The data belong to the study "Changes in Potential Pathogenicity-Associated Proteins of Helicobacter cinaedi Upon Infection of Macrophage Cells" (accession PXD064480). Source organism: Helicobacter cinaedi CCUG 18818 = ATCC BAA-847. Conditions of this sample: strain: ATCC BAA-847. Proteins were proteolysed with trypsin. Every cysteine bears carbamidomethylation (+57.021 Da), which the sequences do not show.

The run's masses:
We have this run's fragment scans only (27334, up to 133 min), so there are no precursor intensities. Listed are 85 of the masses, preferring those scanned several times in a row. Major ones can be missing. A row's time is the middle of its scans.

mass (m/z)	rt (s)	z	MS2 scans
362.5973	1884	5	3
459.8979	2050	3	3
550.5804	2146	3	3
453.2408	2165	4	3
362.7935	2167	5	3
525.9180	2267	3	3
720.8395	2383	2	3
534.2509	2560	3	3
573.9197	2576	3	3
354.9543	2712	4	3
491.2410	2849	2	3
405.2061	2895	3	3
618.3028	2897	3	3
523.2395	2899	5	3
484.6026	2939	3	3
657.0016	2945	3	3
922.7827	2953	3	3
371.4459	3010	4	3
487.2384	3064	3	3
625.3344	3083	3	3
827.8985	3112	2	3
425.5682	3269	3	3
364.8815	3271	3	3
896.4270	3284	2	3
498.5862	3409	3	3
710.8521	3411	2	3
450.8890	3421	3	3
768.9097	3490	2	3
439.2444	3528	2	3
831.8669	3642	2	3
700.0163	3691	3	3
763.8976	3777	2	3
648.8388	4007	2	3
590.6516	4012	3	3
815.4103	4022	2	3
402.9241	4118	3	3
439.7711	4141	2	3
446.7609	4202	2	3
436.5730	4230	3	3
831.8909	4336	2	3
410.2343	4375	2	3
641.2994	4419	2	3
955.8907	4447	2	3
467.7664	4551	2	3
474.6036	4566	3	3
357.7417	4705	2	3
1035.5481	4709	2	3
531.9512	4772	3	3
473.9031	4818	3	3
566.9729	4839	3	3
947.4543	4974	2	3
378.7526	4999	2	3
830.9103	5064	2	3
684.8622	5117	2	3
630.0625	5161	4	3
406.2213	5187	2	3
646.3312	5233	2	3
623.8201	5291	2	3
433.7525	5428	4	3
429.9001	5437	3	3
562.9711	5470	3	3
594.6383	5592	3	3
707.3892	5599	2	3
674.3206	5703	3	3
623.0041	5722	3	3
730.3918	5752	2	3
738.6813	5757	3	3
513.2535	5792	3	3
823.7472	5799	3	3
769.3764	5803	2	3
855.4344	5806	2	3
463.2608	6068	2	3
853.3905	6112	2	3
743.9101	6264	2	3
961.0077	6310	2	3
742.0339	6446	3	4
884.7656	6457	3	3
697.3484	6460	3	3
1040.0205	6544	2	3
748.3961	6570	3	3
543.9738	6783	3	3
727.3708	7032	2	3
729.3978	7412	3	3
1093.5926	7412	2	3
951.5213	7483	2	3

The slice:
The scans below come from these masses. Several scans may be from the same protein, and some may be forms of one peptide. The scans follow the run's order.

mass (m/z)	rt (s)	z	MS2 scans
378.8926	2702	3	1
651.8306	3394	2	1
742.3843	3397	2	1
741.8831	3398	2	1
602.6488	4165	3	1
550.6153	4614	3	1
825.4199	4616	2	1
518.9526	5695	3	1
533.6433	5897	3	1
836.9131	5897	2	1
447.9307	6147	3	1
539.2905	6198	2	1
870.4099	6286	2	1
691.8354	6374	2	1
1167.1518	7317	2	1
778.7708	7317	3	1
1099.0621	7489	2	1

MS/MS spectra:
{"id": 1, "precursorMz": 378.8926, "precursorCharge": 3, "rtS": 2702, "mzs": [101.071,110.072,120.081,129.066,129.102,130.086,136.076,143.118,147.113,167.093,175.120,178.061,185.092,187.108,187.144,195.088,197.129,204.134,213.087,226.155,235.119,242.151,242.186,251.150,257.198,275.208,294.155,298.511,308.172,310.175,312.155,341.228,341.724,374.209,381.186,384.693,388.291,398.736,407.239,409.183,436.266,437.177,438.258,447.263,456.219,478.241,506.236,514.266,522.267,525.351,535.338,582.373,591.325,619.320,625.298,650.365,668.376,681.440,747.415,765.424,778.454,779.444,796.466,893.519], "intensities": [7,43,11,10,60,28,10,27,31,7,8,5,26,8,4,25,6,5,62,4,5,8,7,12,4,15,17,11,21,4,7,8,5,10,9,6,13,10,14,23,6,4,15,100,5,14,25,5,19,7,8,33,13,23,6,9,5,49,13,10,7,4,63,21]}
Assignment: AGLPDVGHLKK
Confidence: 0.99
Protein: Aminotransferase (nifS_2, A0AAI8QH34)
Fragment matches: 101.07 (a2), 110.07 (imm. H), 129.07 (b2), 129.10 (y1-H2O), 130.09 (y1-NH3), 147.11 (y1), 167.09 (int. GH-CO), 185.09 (int. PD-CO), 195.09 (int. GH), 213.09 (int. PD), 242.15 (b3), 242.19 (int. LK), 251.15 (int. HL), 257.20 (y2-H2O), 275.21 (y2), 294.16 (int. VGH), 298.51 (y8³⁺), 308.17 (int. GHL), 312.16 (int. PDV), 341.23 (y6²⁺), 388.29 (y3), 398.74 (y7²⁺), 407.24 (int. VGHL), 409.18 (int. DVGH), 436.27 (int. GHLK), 438.26 (y8-H2O²⁺), 447.26 (y8²⁺), 506.24 (int. PDVGH), 525.35 (y4), 582.37 (y5), 619.32 (int. PDVGHL), 681.44 (y6), 778.45 (y7-H2O), 779.44 (y7-NH3), 796.47 (y7), 893.52 (y8)

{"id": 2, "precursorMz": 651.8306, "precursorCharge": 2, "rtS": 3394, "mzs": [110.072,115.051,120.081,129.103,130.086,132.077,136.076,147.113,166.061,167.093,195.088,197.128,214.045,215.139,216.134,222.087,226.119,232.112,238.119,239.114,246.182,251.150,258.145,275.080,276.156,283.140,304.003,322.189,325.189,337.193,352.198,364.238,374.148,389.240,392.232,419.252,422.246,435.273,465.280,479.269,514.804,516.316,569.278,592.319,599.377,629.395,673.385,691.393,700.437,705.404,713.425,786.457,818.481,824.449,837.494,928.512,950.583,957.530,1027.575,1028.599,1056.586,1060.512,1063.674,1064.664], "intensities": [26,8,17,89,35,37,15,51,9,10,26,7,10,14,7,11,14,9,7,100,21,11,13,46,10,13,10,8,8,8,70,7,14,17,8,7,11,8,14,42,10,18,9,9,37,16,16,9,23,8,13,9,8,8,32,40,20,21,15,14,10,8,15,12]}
Assignment: NCVSQNPLLEK via the M+1 peak
Confidence: 0.99
Protein: Aminotransferase (nifS_2, A0AAI8QH34)
Fragment matches: 129.10 (y1-H2O), 130.09 (y1-NH3), 147.11 (y1), 258.15 (y2-H2O), 275.08 (b2), 276.16 (y2), 325.19 (int. NPL), 374.15 (b3), 389.24 (y3), 599.38 (y5), 713.43 (y6), 824.45 (y7-NH3), 928.51 (y8), 1027.58 (y9)

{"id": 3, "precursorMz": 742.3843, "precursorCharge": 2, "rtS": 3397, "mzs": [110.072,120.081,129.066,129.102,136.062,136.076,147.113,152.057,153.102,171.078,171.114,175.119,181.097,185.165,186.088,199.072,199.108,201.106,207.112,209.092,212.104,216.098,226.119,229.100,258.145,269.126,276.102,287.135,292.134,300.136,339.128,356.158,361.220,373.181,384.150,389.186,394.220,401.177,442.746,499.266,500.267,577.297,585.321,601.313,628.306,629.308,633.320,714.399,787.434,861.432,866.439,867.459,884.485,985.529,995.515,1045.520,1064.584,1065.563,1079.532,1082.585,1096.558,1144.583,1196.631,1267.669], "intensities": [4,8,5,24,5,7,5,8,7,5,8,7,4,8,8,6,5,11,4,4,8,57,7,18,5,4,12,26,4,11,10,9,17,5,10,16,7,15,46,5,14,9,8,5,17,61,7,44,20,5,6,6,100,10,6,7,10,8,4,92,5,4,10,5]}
Assignment: TNANPTPPITDSVR via the M+1 peak
Confidence: 0.99
Protein: Probable membrane transporter protein (HCBAA847_2243, A0AAI8MPL9)
Fragment matches: 171.11 (int. PT-CO), 175.12 (y1), 181.10 (int. PT-H2O), 186.09 (int. NA), 199.07 (b2-NH3), 199.11 (int. PT), 212.10 (int. NP), 216.10 (b2), 269.13 (b3-H2O), 287.14 (b3), 361.22 (y3), 373.18 (a4), 384.15 (b4-NH3), 394.22 (y7²⁺), 401.18 (b4), 442.75 (y8²⁺), 577.30 (y5), 787.43 (y7), 867.46 (y8-NH3), 884.49 (y8), 985.53 (y9), 1064.58 (y10-H2O), 1065.56 (y10-NH3), 1082.59 (y10), 1196.63 (y11), 1267.67 (y12)

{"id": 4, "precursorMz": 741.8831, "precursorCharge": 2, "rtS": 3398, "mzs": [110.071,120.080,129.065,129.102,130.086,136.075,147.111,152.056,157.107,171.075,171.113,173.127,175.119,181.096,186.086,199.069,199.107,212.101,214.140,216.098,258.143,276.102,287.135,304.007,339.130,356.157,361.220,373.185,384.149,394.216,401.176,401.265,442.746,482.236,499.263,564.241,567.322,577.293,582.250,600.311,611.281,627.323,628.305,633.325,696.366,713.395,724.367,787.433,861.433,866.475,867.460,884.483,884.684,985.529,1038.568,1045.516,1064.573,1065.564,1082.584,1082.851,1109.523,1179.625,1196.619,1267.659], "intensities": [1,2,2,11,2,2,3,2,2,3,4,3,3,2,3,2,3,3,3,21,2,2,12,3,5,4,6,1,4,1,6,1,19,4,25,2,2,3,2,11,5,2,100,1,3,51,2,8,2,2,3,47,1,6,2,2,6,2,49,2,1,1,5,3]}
Assignment: TNANPTPPITDSVR
Confidence: 0.99
Protein: Probable membrane transporter protein (HCBAA847_2243, A0AAI8MPL9)
Fragment matches: 157.11 (y1-H2O), 171.11 (int. PT-CO), 175.12 (y1), 181.10 (int. PT-H2O), 186.09 (int. NA), 199.07 (b2-NH3), 199.11 (int. PT), 212.10 (int. NP), 216.10 (b2), 287.14 (b3), 361.22 (y3), 373.19 (a4), 384.15 (b4-NH3), 394.22 (y7²⁺), 401.18 (b4), 442.75 (y8²⁺), 577.29 (y5), 582.25 (b6-NH3), 787.43 (y7), 866.48 (y8-H2O), 867.46 (y8-NH3), 884.48 (y8), 985.53 (y9), 1064.57 (y10-H2O), 1065.56 (y10-NH3), 1082.58 (y10), 1196.62 (y11), 1267.66 (y12)

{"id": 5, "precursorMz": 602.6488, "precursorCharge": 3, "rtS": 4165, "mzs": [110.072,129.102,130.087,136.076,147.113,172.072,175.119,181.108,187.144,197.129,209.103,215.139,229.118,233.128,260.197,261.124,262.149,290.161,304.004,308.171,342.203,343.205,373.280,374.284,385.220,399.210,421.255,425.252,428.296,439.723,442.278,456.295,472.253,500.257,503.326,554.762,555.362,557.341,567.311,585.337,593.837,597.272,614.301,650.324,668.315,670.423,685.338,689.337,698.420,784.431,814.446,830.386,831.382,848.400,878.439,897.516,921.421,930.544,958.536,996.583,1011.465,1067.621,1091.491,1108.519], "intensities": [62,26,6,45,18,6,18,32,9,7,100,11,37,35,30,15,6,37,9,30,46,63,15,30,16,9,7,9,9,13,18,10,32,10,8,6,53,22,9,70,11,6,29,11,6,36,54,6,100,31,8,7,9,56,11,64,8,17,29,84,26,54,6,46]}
Assignment: RIDSILPYYANTHSR
Confidence: 0.99
Protein: Aminotransferase (nifS_2, A0AAI8QH34)
Fragment matches: 110.07 (imm. H), 136.08 (imm. Y), 175.12 (y1), 262.15 (y2), 385.22 (b3), 399.21 (y3), 472.25 (b4), 500.26 (y4), 554.76 (y9²⁺), 557.34 (a5), 585.34 (b5), 597.27 (y5-NH3), 614.30 (y5), 668.32 (y6-NH3), 670.42 (a6), 685.34 (y6), 698.42 (b6), 830.39 (y7-H2O), 831.38 (y7-NH3), 848.40 (y7), 930.54 (a8), 958.54 (b8), 1011.47 (y8), 1091.49 (y9-NH3), 1108.52 (y9)
Likely also present: HAVINDLPLGR [z=2] - 209.10 (b2), 308.17 (b3), 421.26 (b4), 442.28 (y4), 555.36 (y5), 650.32 (b6), 784.43 (y7), 897.52 (y8), 996.58 (y9), 1067.62 (y10)

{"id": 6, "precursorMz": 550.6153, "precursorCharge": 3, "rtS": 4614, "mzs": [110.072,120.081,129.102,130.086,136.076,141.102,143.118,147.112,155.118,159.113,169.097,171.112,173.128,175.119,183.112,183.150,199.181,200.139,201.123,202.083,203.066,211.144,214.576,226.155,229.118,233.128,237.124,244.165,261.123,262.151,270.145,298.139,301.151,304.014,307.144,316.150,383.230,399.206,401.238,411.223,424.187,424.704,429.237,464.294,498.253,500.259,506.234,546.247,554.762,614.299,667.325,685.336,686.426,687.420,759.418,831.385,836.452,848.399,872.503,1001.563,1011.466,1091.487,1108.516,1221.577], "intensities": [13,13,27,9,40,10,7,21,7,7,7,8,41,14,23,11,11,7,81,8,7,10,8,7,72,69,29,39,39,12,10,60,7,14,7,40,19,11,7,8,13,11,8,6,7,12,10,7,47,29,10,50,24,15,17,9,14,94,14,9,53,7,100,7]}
Compared with scan 5, this peptide measures about 156.10 Da lighter. Recurring here: that scan's y3, y4, y5, y6, y7, y8, y9 and y9²⁺. Shifted by that mass: that scan's b3 to 229.12 (b2 here), b4 to 316.15 (b3 here), b5 to 429.24 (b4 here).
Assignment: IDSILPYYANTHSR
Confidence: 0.99
Protein: Aminotransferase (nifS_2, A0AAI8QH34)
Fragment matches: 110.07 (imm. H), 136.08 (imm. Y), 175.12 (y1), 183.15 (int. LP-CO), 201.12 (a2), 203.07 (int. DS), 211.14 (int. LP), 229.12 (b2), 233.13 (int. PY-CO), 261.12 (int. PY), 262.15 (y2), 298.14 (b3-H2O), 316.15 (b3), 399.21 (y3), 401.24 (a4), 411.22 (b4-H2O), 424.19 (int. PYY), 424.70 (y7²⁺), 429.24 (b4), 500.26 (y4), 506.23 (y8²⁺), 546.25 (y9-NH3²⁺), 554.76 (y9²⁺), 614.30 (y5), 667.33 (y6-H2O), 685.34 (y6), 831.39 (y7-NH3), 848.40 (y7), 1011.47 (y8), 1091.49 (y9-NH3), 1108.52 (y9)

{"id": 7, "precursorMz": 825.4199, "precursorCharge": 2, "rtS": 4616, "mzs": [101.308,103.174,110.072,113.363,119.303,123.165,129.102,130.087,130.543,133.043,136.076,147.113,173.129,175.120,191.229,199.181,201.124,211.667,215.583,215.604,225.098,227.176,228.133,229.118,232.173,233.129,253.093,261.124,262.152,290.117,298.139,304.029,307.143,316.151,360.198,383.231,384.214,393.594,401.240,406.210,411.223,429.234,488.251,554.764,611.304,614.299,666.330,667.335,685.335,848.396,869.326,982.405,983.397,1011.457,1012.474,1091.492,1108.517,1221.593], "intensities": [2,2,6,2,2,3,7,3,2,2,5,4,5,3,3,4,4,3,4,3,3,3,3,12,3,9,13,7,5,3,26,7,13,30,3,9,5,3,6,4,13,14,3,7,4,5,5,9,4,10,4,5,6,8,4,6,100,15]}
The same neutral mass as scan 6, at another charge and at about the same time. Recurring here: scan 6's y1, y2, y5, y6, y7, y8, y9 and y9²⁺.
Assignment: IDSILPYYANTHSR
Confidence: 0.99
Protein: Aminotransferase (nifS_2, A0AAI8QH34)
Fragment matches: 110.07 (imm. H), 136.08 (imm. Y), 175.12 (y1), 199.18 (int. IL-CO), 201.12 (a2), 225.10 (int. HS), 227.18 (int. IL), 229.12 (b2), 233.13 (int. PY-CO), 261.12 (int. PY), 262.15 (y2), 298.14 (b3-H2O), 316.15 (b3), 401.24 (a4), 411.22 (b4-H2O), 429.23 (b4), 554.76 (y9²⁺), 611.30 (y10²⁺), 614.30 (y5), 667.34 (y6-H2O), 685.34 (y6), 848.40 (y7), 1011.46 (y8), 1091.49 (y9-NH3), 1108.52 (y9), 1221.59 (y10)

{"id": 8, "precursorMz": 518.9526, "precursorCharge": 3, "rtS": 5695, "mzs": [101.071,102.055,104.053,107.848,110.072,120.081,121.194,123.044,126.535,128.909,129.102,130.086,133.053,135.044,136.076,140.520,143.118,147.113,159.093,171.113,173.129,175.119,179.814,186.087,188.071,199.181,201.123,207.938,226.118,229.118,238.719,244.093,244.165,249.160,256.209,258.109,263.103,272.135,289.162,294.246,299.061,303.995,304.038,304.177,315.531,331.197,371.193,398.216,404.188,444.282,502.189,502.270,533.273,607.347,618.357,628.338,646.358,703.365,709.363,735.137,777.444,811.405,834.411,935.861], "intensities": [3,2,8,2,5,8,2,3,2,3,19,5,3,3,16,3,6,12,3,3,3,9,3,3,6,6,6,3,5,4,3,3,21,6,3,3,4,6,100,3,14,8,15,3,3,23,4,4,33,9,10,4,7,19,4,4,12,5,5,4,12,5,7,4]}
Assignment: KFQELMGIYISPK via the M+1 peak
Confidence: 0.99
Protein: Aminotransferase (nifS_2, A0AAI8QH34)
Fragment matches: 101.07 (imm. Q), 102.06 (imm. E), 104.05 (imm. M), 120.08 (imm. F), 129.10 (y1-H2O), 130.09 (y1-NH3), 136.08 (imm. Y), 147.11 (y1), 244.17 (y2), 304.18 (y5²⁺), 331.20 (y3), 371.19 (int. QEL), 444.28 (y4), 533.27 (b4), 607.35 (y5), 618.36 (a5), 628.34 (b5-H2O), 646.36 (b5), 777.44 (y7), 834.41 (b7)

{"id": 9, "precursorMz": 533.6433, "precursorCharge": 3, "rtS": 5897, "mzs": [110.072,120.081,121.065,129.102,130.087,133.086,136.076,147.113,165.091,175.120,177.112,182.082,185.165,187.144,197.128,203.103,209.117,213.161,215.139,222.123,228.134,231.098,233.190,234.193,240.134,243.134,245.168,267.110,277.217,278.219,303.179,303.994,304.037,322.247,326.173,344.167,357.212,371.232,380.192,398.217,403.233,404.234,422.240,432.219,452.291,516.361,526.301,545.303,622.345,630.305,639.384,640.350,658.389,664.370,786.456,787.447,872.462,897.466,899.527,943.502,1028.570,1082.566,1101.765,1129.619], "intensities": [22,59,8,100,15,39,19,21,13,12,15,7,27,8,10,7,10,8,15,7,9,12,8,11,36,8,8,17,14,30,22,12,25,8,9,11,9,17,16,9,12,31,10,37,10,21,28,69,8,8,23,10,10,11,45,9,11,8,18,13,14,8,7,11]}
Assignment: EKVLTEIFLHELK
Confidence: 0.99
Protein: Aminotransferase (nifS_2, A0AAI8QH34)
Fragment matches: 110.07 (imm. H), 120.08 (imm. F), 121.07 (b2-NH3²⁺), 129.10 (y1-H2O), 130.09 (y1-NH3), 147.11 (y1), 240.13 (b2-H2O), 357.21 (b3), 371.23 (y3-H2O), 380.19 (int. LHE), 398.22 (int. FLH), 452.29 (b4-H2O), 526.30 (y4), 622.35 (y5-NH3), 639.38 (y5), 786.46 (y6), 899.53 (y7), 943.50 (b8-NH3), 1028.57 (y8), 1129.62 (y9)

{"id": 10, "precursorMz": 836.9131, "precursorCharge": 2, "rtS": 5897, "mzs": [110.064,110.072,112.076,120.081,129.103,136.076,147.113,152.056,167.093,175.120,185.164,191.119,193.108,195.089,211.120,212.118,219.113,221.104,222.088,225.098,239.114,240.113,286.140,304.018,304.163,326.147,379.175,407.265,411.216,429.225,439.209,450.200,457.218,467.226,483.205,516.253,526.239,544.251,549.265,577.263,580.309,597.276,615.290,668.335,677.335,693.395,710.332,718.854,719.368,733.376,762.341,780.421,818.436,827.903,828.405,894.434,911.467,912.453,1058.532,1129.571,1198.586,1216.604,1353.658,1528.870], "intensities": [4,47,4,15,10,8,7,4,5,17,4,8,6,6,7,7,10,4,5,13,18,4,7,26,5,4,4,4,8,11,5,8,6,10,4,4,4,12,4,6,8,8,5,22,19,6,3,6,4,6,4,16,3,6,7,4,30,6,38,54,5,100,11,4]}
Assignment: FATHSAFMSIIYER
Confidence: 0.99
Protein: Aminotransferase (nifS_2, A0AAI8QH34)
Fragment matches: 110.07 (imm. H), 120.08 (imm. F), 136.08 (imm. Y), 175.12 (y1), 191.12 (a2), 211.12 (int. TH-CO), 219.11 (b2), 221.10 (int. TH-H2O), 225.10 (int. HS), 239.11 (int. TH), 304.16 (y2), 326.15 (int. THS), 429.23 (a4), 439.21 (b4-H2O), 450.20 (y3-NH3), 457.22 (b4), 467.23 (y3), 516.25 (a5), 526.24 (b5-H2O), 544.25 (b5), 580.31 (y4), 597.28 (b6-H2O), 615.29 (b6), 668.34 (y11-H2O²⁺), 677.34 (y11²⁺), 693.40 (y5), 718.85 (y12-H2O²⁺), 780.42 (y6), 827.90 (parent-H2O²⁺), 828.41 (parent-NH3²⁺), 894.43 (y7-NH3), 911.47 (y7), 1058.53 (y8), 1129.57 (y9), 1198.59 (y10-H2O), 1216.60 (y10), 1353.66 (y11)

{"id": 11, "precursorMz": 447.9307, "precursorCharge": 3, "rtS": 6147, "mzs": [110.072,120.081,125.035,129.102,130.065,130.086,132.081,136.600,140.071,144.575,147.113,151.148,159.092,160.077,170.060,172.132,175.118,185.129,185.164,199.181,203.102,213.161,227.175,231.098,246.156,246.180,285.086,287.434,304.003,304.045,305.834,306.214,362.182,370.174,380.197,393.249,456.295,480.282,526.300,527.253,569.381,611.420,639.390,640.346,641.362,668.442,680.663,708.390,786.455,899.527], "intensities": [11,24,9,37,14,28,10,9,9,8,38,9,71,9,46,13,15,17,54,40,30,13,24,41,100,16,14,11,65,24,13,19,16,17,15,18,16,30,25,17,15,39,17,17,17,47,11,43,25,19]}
Compared with scan 9, this peptide measures about 257.14 Da lighter. Recurring here: that scan's y1, y4, y5, y6 and y7.
Assignment: VLTEIFLHELK
Confidence: 0.95
Protein: Aminotransferase (nifS_2, A0AAI8QH34)
Fragment matches: 110.07 (imm. H), 120.08 (imm. F), 129.10 (y1-H2O), 130.09 (y1-NH3), 147.11 (y1), 185.16 (a2), 213.16 (b2), 362.18 (int. LHE-H2O), 380.20 (int. LHE), 526.30 (y4), 639.39 (y5), 786.46 (y6), 899.53 (y7)

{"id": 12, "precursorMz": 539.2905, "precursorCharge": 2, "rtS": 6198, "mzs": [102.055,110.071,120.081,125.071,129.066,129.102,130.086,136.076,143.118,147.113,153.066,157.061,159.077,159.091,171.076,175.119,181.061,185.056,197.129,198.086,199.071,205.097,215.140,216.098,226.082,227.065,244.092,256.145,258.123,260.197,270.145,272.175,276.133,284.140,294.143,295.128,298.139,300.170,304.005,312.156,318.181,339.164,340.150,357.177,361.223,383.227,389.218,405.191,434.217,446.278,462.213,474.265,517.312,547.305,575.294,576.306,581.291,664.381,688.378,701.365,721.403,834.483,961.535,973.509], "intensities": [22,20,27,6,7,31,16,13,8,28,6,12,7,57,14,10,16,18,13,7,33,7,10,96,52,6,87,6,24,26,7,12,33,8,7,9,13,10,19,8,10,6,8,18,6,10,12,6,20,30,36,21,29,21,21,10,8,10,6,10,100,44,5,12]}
Assignment: NEIGFAWIK
Confidence: 0.99
Protein: Aminotransferase (nifS_2, A0AAI8QH34)
Fragment matches: 102.06 (imm. E), 120.08 (imm. F), 129.10 (y1-H2O), 130.09 (y1-NH3), 147.11 (y1), 159.09 (imm. W), 205.10 (int. GF), 216.10 (a2), 226.08 (b2-H2O), 227.07 (b2-NH3), 244.09 (b2), 258.12 (int. AW), 260.20 (y2), 272.18 (int. WI-CO), 276.13 (int. GFA), 300.17 (int. WI), 318.18 (int. IGF), 339.16 (b3-H2O), 340.15 (b3-NH3), 357.18 (b3), 389.22 (int. IGFA), 405.19 (int. FAW), 446.28 (y3), 462.21 (int. GFAW), 517.31 (y4), 664.38 (y5), 721.40 (y6), 834.48 (y7)

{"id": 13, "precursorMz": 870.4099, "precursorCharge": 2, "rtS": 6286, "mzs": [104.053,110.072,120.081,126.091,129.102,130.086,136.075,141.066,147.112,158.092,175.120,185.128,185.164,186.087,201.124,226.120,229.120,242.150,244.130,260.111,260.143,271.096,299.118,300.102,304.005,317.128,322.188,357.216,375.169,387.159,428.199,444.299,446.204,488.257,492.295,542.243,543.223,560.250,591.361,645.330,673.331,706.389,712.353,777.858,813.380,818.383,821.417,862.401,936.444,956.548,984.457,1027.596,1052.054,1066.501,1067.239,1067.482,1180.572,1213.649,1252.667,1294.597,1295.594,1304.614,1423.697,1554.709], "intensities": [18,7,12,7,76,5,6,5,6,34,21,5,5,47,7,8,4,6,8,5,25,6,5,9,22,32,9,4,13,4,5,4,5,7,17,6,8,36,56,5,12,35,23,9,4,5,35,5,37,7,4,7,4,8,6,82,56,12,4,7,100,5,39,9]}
Assignment: none found

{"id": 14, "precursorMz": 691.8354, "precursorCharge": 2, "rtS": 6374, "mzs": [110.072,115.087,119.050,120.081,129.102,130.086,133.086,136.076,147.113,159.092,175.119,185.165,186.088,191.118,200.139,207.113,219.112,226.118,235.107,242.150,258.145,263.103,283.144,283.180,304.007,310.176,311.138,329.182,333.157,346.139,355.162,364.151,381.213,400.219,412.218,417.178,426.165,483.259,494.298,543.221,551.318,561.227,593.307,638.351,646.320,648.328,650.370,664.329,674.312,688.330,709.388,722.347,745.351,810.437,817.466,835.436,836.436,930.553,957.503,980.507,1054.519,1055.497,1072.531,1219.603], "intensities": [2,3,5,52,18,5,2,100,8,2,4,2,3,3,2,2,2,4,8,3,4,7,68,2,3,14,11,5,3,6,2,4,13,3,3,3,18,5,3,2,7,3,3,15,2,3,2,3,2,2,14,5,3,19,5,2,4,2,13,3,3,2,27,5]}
Assignment: YFDFTASGLAYK
Confidence: 0.99
Protein: Aminotransferase (nifS_2, A0AAI8QH34)
Fragment matches: 120.08 (imm. F), 129.10 (y1-H2O), 130.09 (y1-NH3), 136.08 (imm. Y), 147.11 (y1), 207.11 (int. AY-CO), 235.11 (int. AY), 242.15 (int. GLA), 258.15 (int. SGL), 263.10 (int. FD), 283.14 (a2), 310.18 (y2), 311.14 (b2), 329.18 (int. ASGL), 346.14 (int. DFT-H2O), 364.15 (int. DFT), 381.21 (y3), 426.17 (b3), 494.30 (y4), 551.32 (y5), 638.35 (y6), 709.39 (y7), 810.44 (y8), 957.50 (y9), 1054.52 (y10-H2O), 1072.53 (y10), 1219.60 (y11)

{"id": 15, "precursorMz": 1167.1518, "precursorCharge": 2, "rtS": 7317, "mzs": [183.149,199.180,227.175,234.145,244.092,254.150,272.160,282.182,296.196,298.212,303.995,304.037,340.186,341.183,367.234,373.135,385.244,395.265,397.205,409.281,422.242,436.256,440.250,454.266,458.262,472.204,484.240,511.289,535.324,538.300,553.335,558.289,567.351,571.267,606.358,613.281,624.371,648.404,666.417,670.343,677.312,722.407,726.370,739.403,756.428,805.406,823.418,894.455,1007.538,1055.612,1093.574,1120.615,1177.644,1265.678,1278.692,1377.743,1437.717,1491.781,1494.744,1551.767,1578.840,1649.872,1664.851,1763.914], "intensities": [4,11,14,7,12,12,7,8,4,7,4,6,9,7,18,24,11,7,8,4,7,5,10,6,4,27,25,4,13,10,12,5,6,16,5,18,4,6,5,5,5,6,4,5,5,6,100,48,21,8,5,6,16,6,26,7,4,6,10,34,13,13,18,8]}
Assignment: IIASLSVASNVTGLLAPIESYSK
Confidence: 0.99
Protein: Aminotransferase (nifS_2, A0AAI8QH34)
Fragment matches: 199.18 (a2), 227.18 (b2), 234.15 (y2), 254.15 (int. IAS-H2O), 272.16 (int. IAS), 282.18 (int. LAP), 298.21 (b3), 340.19 (int. PIE), 367.23 (b4-H2O), 385.24 (b4), 395.27 (int. LLAP), 397.21 (y3), 484.24 (y4), 567.35 (b6-H2O), 613.28 (y5), 666.42 (b7-H2O), 677.31 (int. PIESYS), 726.37 (y6), 805.41 (y7-H2O), 823.42 (y7), 894.46 (y8), 1007.54 (y9), 1055.61 (b11), 1120.62 (y10), 1177.64 (y11), 1278.69 (y12), 1578.84 (y15), 1649.87 (y16)
Likely also present: DQEVVVLGGGDTALEEAIYLSR [z=2] - 244.09 (b2), 373.14 (b3), 472.20 (b4), 538.30 (y4), 571.27 (b5), 670.34 (b6), 1265.68 (y11), 1437.72 (y13), 1494.74 (y14), 1551.77 (y15), 1664.85 (y16), 1763.91 (y17)

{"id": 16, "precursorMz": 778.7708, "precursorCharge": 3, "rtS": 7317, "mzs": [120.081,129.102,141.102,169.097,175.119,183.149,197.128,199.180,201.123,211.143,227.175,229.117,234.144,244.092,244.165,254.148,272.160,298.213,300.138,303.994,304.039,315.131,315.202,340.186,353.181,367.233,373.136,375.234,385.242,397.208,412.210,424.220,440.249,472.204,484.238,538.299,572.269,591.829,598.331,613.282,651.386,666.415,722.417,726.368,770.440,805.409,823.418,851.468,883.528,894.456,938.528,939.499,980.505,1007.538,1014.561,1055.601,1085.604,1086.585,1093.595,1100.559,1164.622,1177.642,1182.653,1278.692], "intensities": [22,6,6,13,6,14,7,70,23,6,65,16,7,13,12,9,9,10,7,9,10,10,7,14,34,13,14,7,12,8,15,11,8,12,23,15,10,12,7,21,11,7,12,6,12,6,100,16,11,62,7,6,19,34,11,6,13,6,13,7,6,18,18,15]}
Assignment: IIASLSVASNVTGLLAPIESYSK via the M+1 peak
Confidence: 0.99
Protein: Aminotransferase (nifS_2, A0AAI8QH34)
Fragment matches: 129.10 (y1-H2O), 141.10 (int. AP-CO), 169.10 (int. AP), 183.15 (int. PI-CO), 199.18 (a2), 201.12 (int. SL), 211.14 (int. PI), 227.18 (b2), 234.14 (y2), 254.15 (int. IAS-H2O), 272.16 (int. IAS), 298.21 (b3), 340.19 (int. PIE), 367.23 (b4-H2O), 385.24 (b4), 397.21 (y3), 412.21 (y7²⁺), 484.24 (y4), 613.28 (y5), 666.42 (b7-H2O), 726.37 (y6), 805.41 (y7-H2O), 823.42 (y7), 894.46 (y8), 938.53 (b10-H2O), 1007.54 (y9), 1055.60 (b11), 1177.64 (y11), 1278.69 (y12)

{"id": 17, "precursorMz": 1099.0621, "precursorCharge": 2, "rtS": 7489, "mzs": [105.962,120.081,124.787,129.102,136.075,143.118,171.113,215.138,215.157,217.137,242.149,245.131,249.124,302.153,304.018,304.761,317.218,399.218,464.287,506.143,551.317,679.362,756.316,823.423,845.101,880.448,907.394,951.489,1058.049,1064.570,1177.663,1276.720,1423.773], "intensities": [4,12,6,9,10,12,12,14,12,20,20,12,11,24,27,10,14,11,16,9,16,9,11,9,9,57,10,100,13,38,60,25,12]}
Assignment: MLGLDDEFVLIAGGSGASFGIK
Confidence: 0.99
Protein: Aminotransferase (nifS_2, A0AAI8QH34)
Fragment matches: 120.08 (imm. F), 129.10 (y1-H2O), 143.12 (int. LG-CO), 171.11 (int. LG), 217.14 (a2), 242.15 (int. IAG), 245.13 (b2), 302.15 (b3), 317.22 (y3), 464.29 (y4), 551.32 (y5), 756.32 (b7-H2O), 823.42 (y9), 880.45 (y10), 951.49 (y11), 1064.57 (y12), 1177.66 (y13), 1276.72 (y14), 1423.77 (y15)

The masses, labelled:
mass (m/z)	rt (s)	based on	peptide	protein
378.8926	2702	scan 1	AGLPDVGHLKK	Aminotransferase (A0AAI8QH34)
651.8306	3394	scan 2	NCVSQNPLLEK via the M+1 peak	Aminotransferase (A0AAI8QH34)
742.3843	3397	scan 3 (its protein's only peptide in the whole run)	TNANPTPPITDSVR via the M+1 peak	Probable membrane transporter protein (A0AAI8MPL9) (rests on one peptide)
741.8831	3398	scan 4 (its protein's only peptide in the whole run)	TNANPTPPITDSVR	Probable membrane transporter protein (A0AAI8MPL9) (rests on one peptide)
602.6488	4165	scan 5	RIDSILPYYANTHSR	Aminotransferase (A0AAI8QH34)
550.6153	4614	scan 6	IDSILPYYANTHSR	Aminotransferase (A0AAI8QH34)
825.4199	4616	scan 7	IDSILPYYANTHSR	Aminotransferase (A0AAI8QH34)
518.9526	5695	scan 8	KFQELMGIYISPK via the M+1 peak	Aminotransferase (A0AAI8QH34)
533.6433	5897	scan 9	EKVLTEIFLHELK	Aminotransferase (A0AAI8QH34)
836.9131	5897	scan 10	FATHSAFMSIIYER	Aminotransferase (A0AAI8QH34)
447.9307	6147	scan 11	VLTEIFLHELK	Aminotransferase (A0AAI8QH34)
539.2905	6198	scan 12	NEIGFAWIK	Aminotransferase (A0AAI8QH34)
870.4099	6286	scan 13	not assigned	-
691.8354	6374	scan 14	YFDFTASGLAYK	Aminotransferase (A0AAI8QH34)
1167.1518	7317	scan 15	IIASLSVASNVTGLLAPIESYSK	Aminotransferase (A0AAI8QH34)
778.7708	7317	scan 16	IIASLSVASNVTGLLAPIESYSK via the M+1 peak	Aminotransferase (A0AAI8QH34)
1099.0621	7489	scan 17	MLGLDDEFVLIAGGSGASFGIK	Aminotransferase (A0AAI8QH34)

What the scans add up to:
- Scans 1, 2, 5, 6, 7, 8, 9, 10, 11, 12, 14, 15, 16 and 17: 12 peptides of Aminotransferase (nifS_2, A0AAI8QH34). These scans cover residues 42-53, 58-86, 94-128, 148-158, 203-213, 223-245, 352-360 and 363-375 of its 482 residues.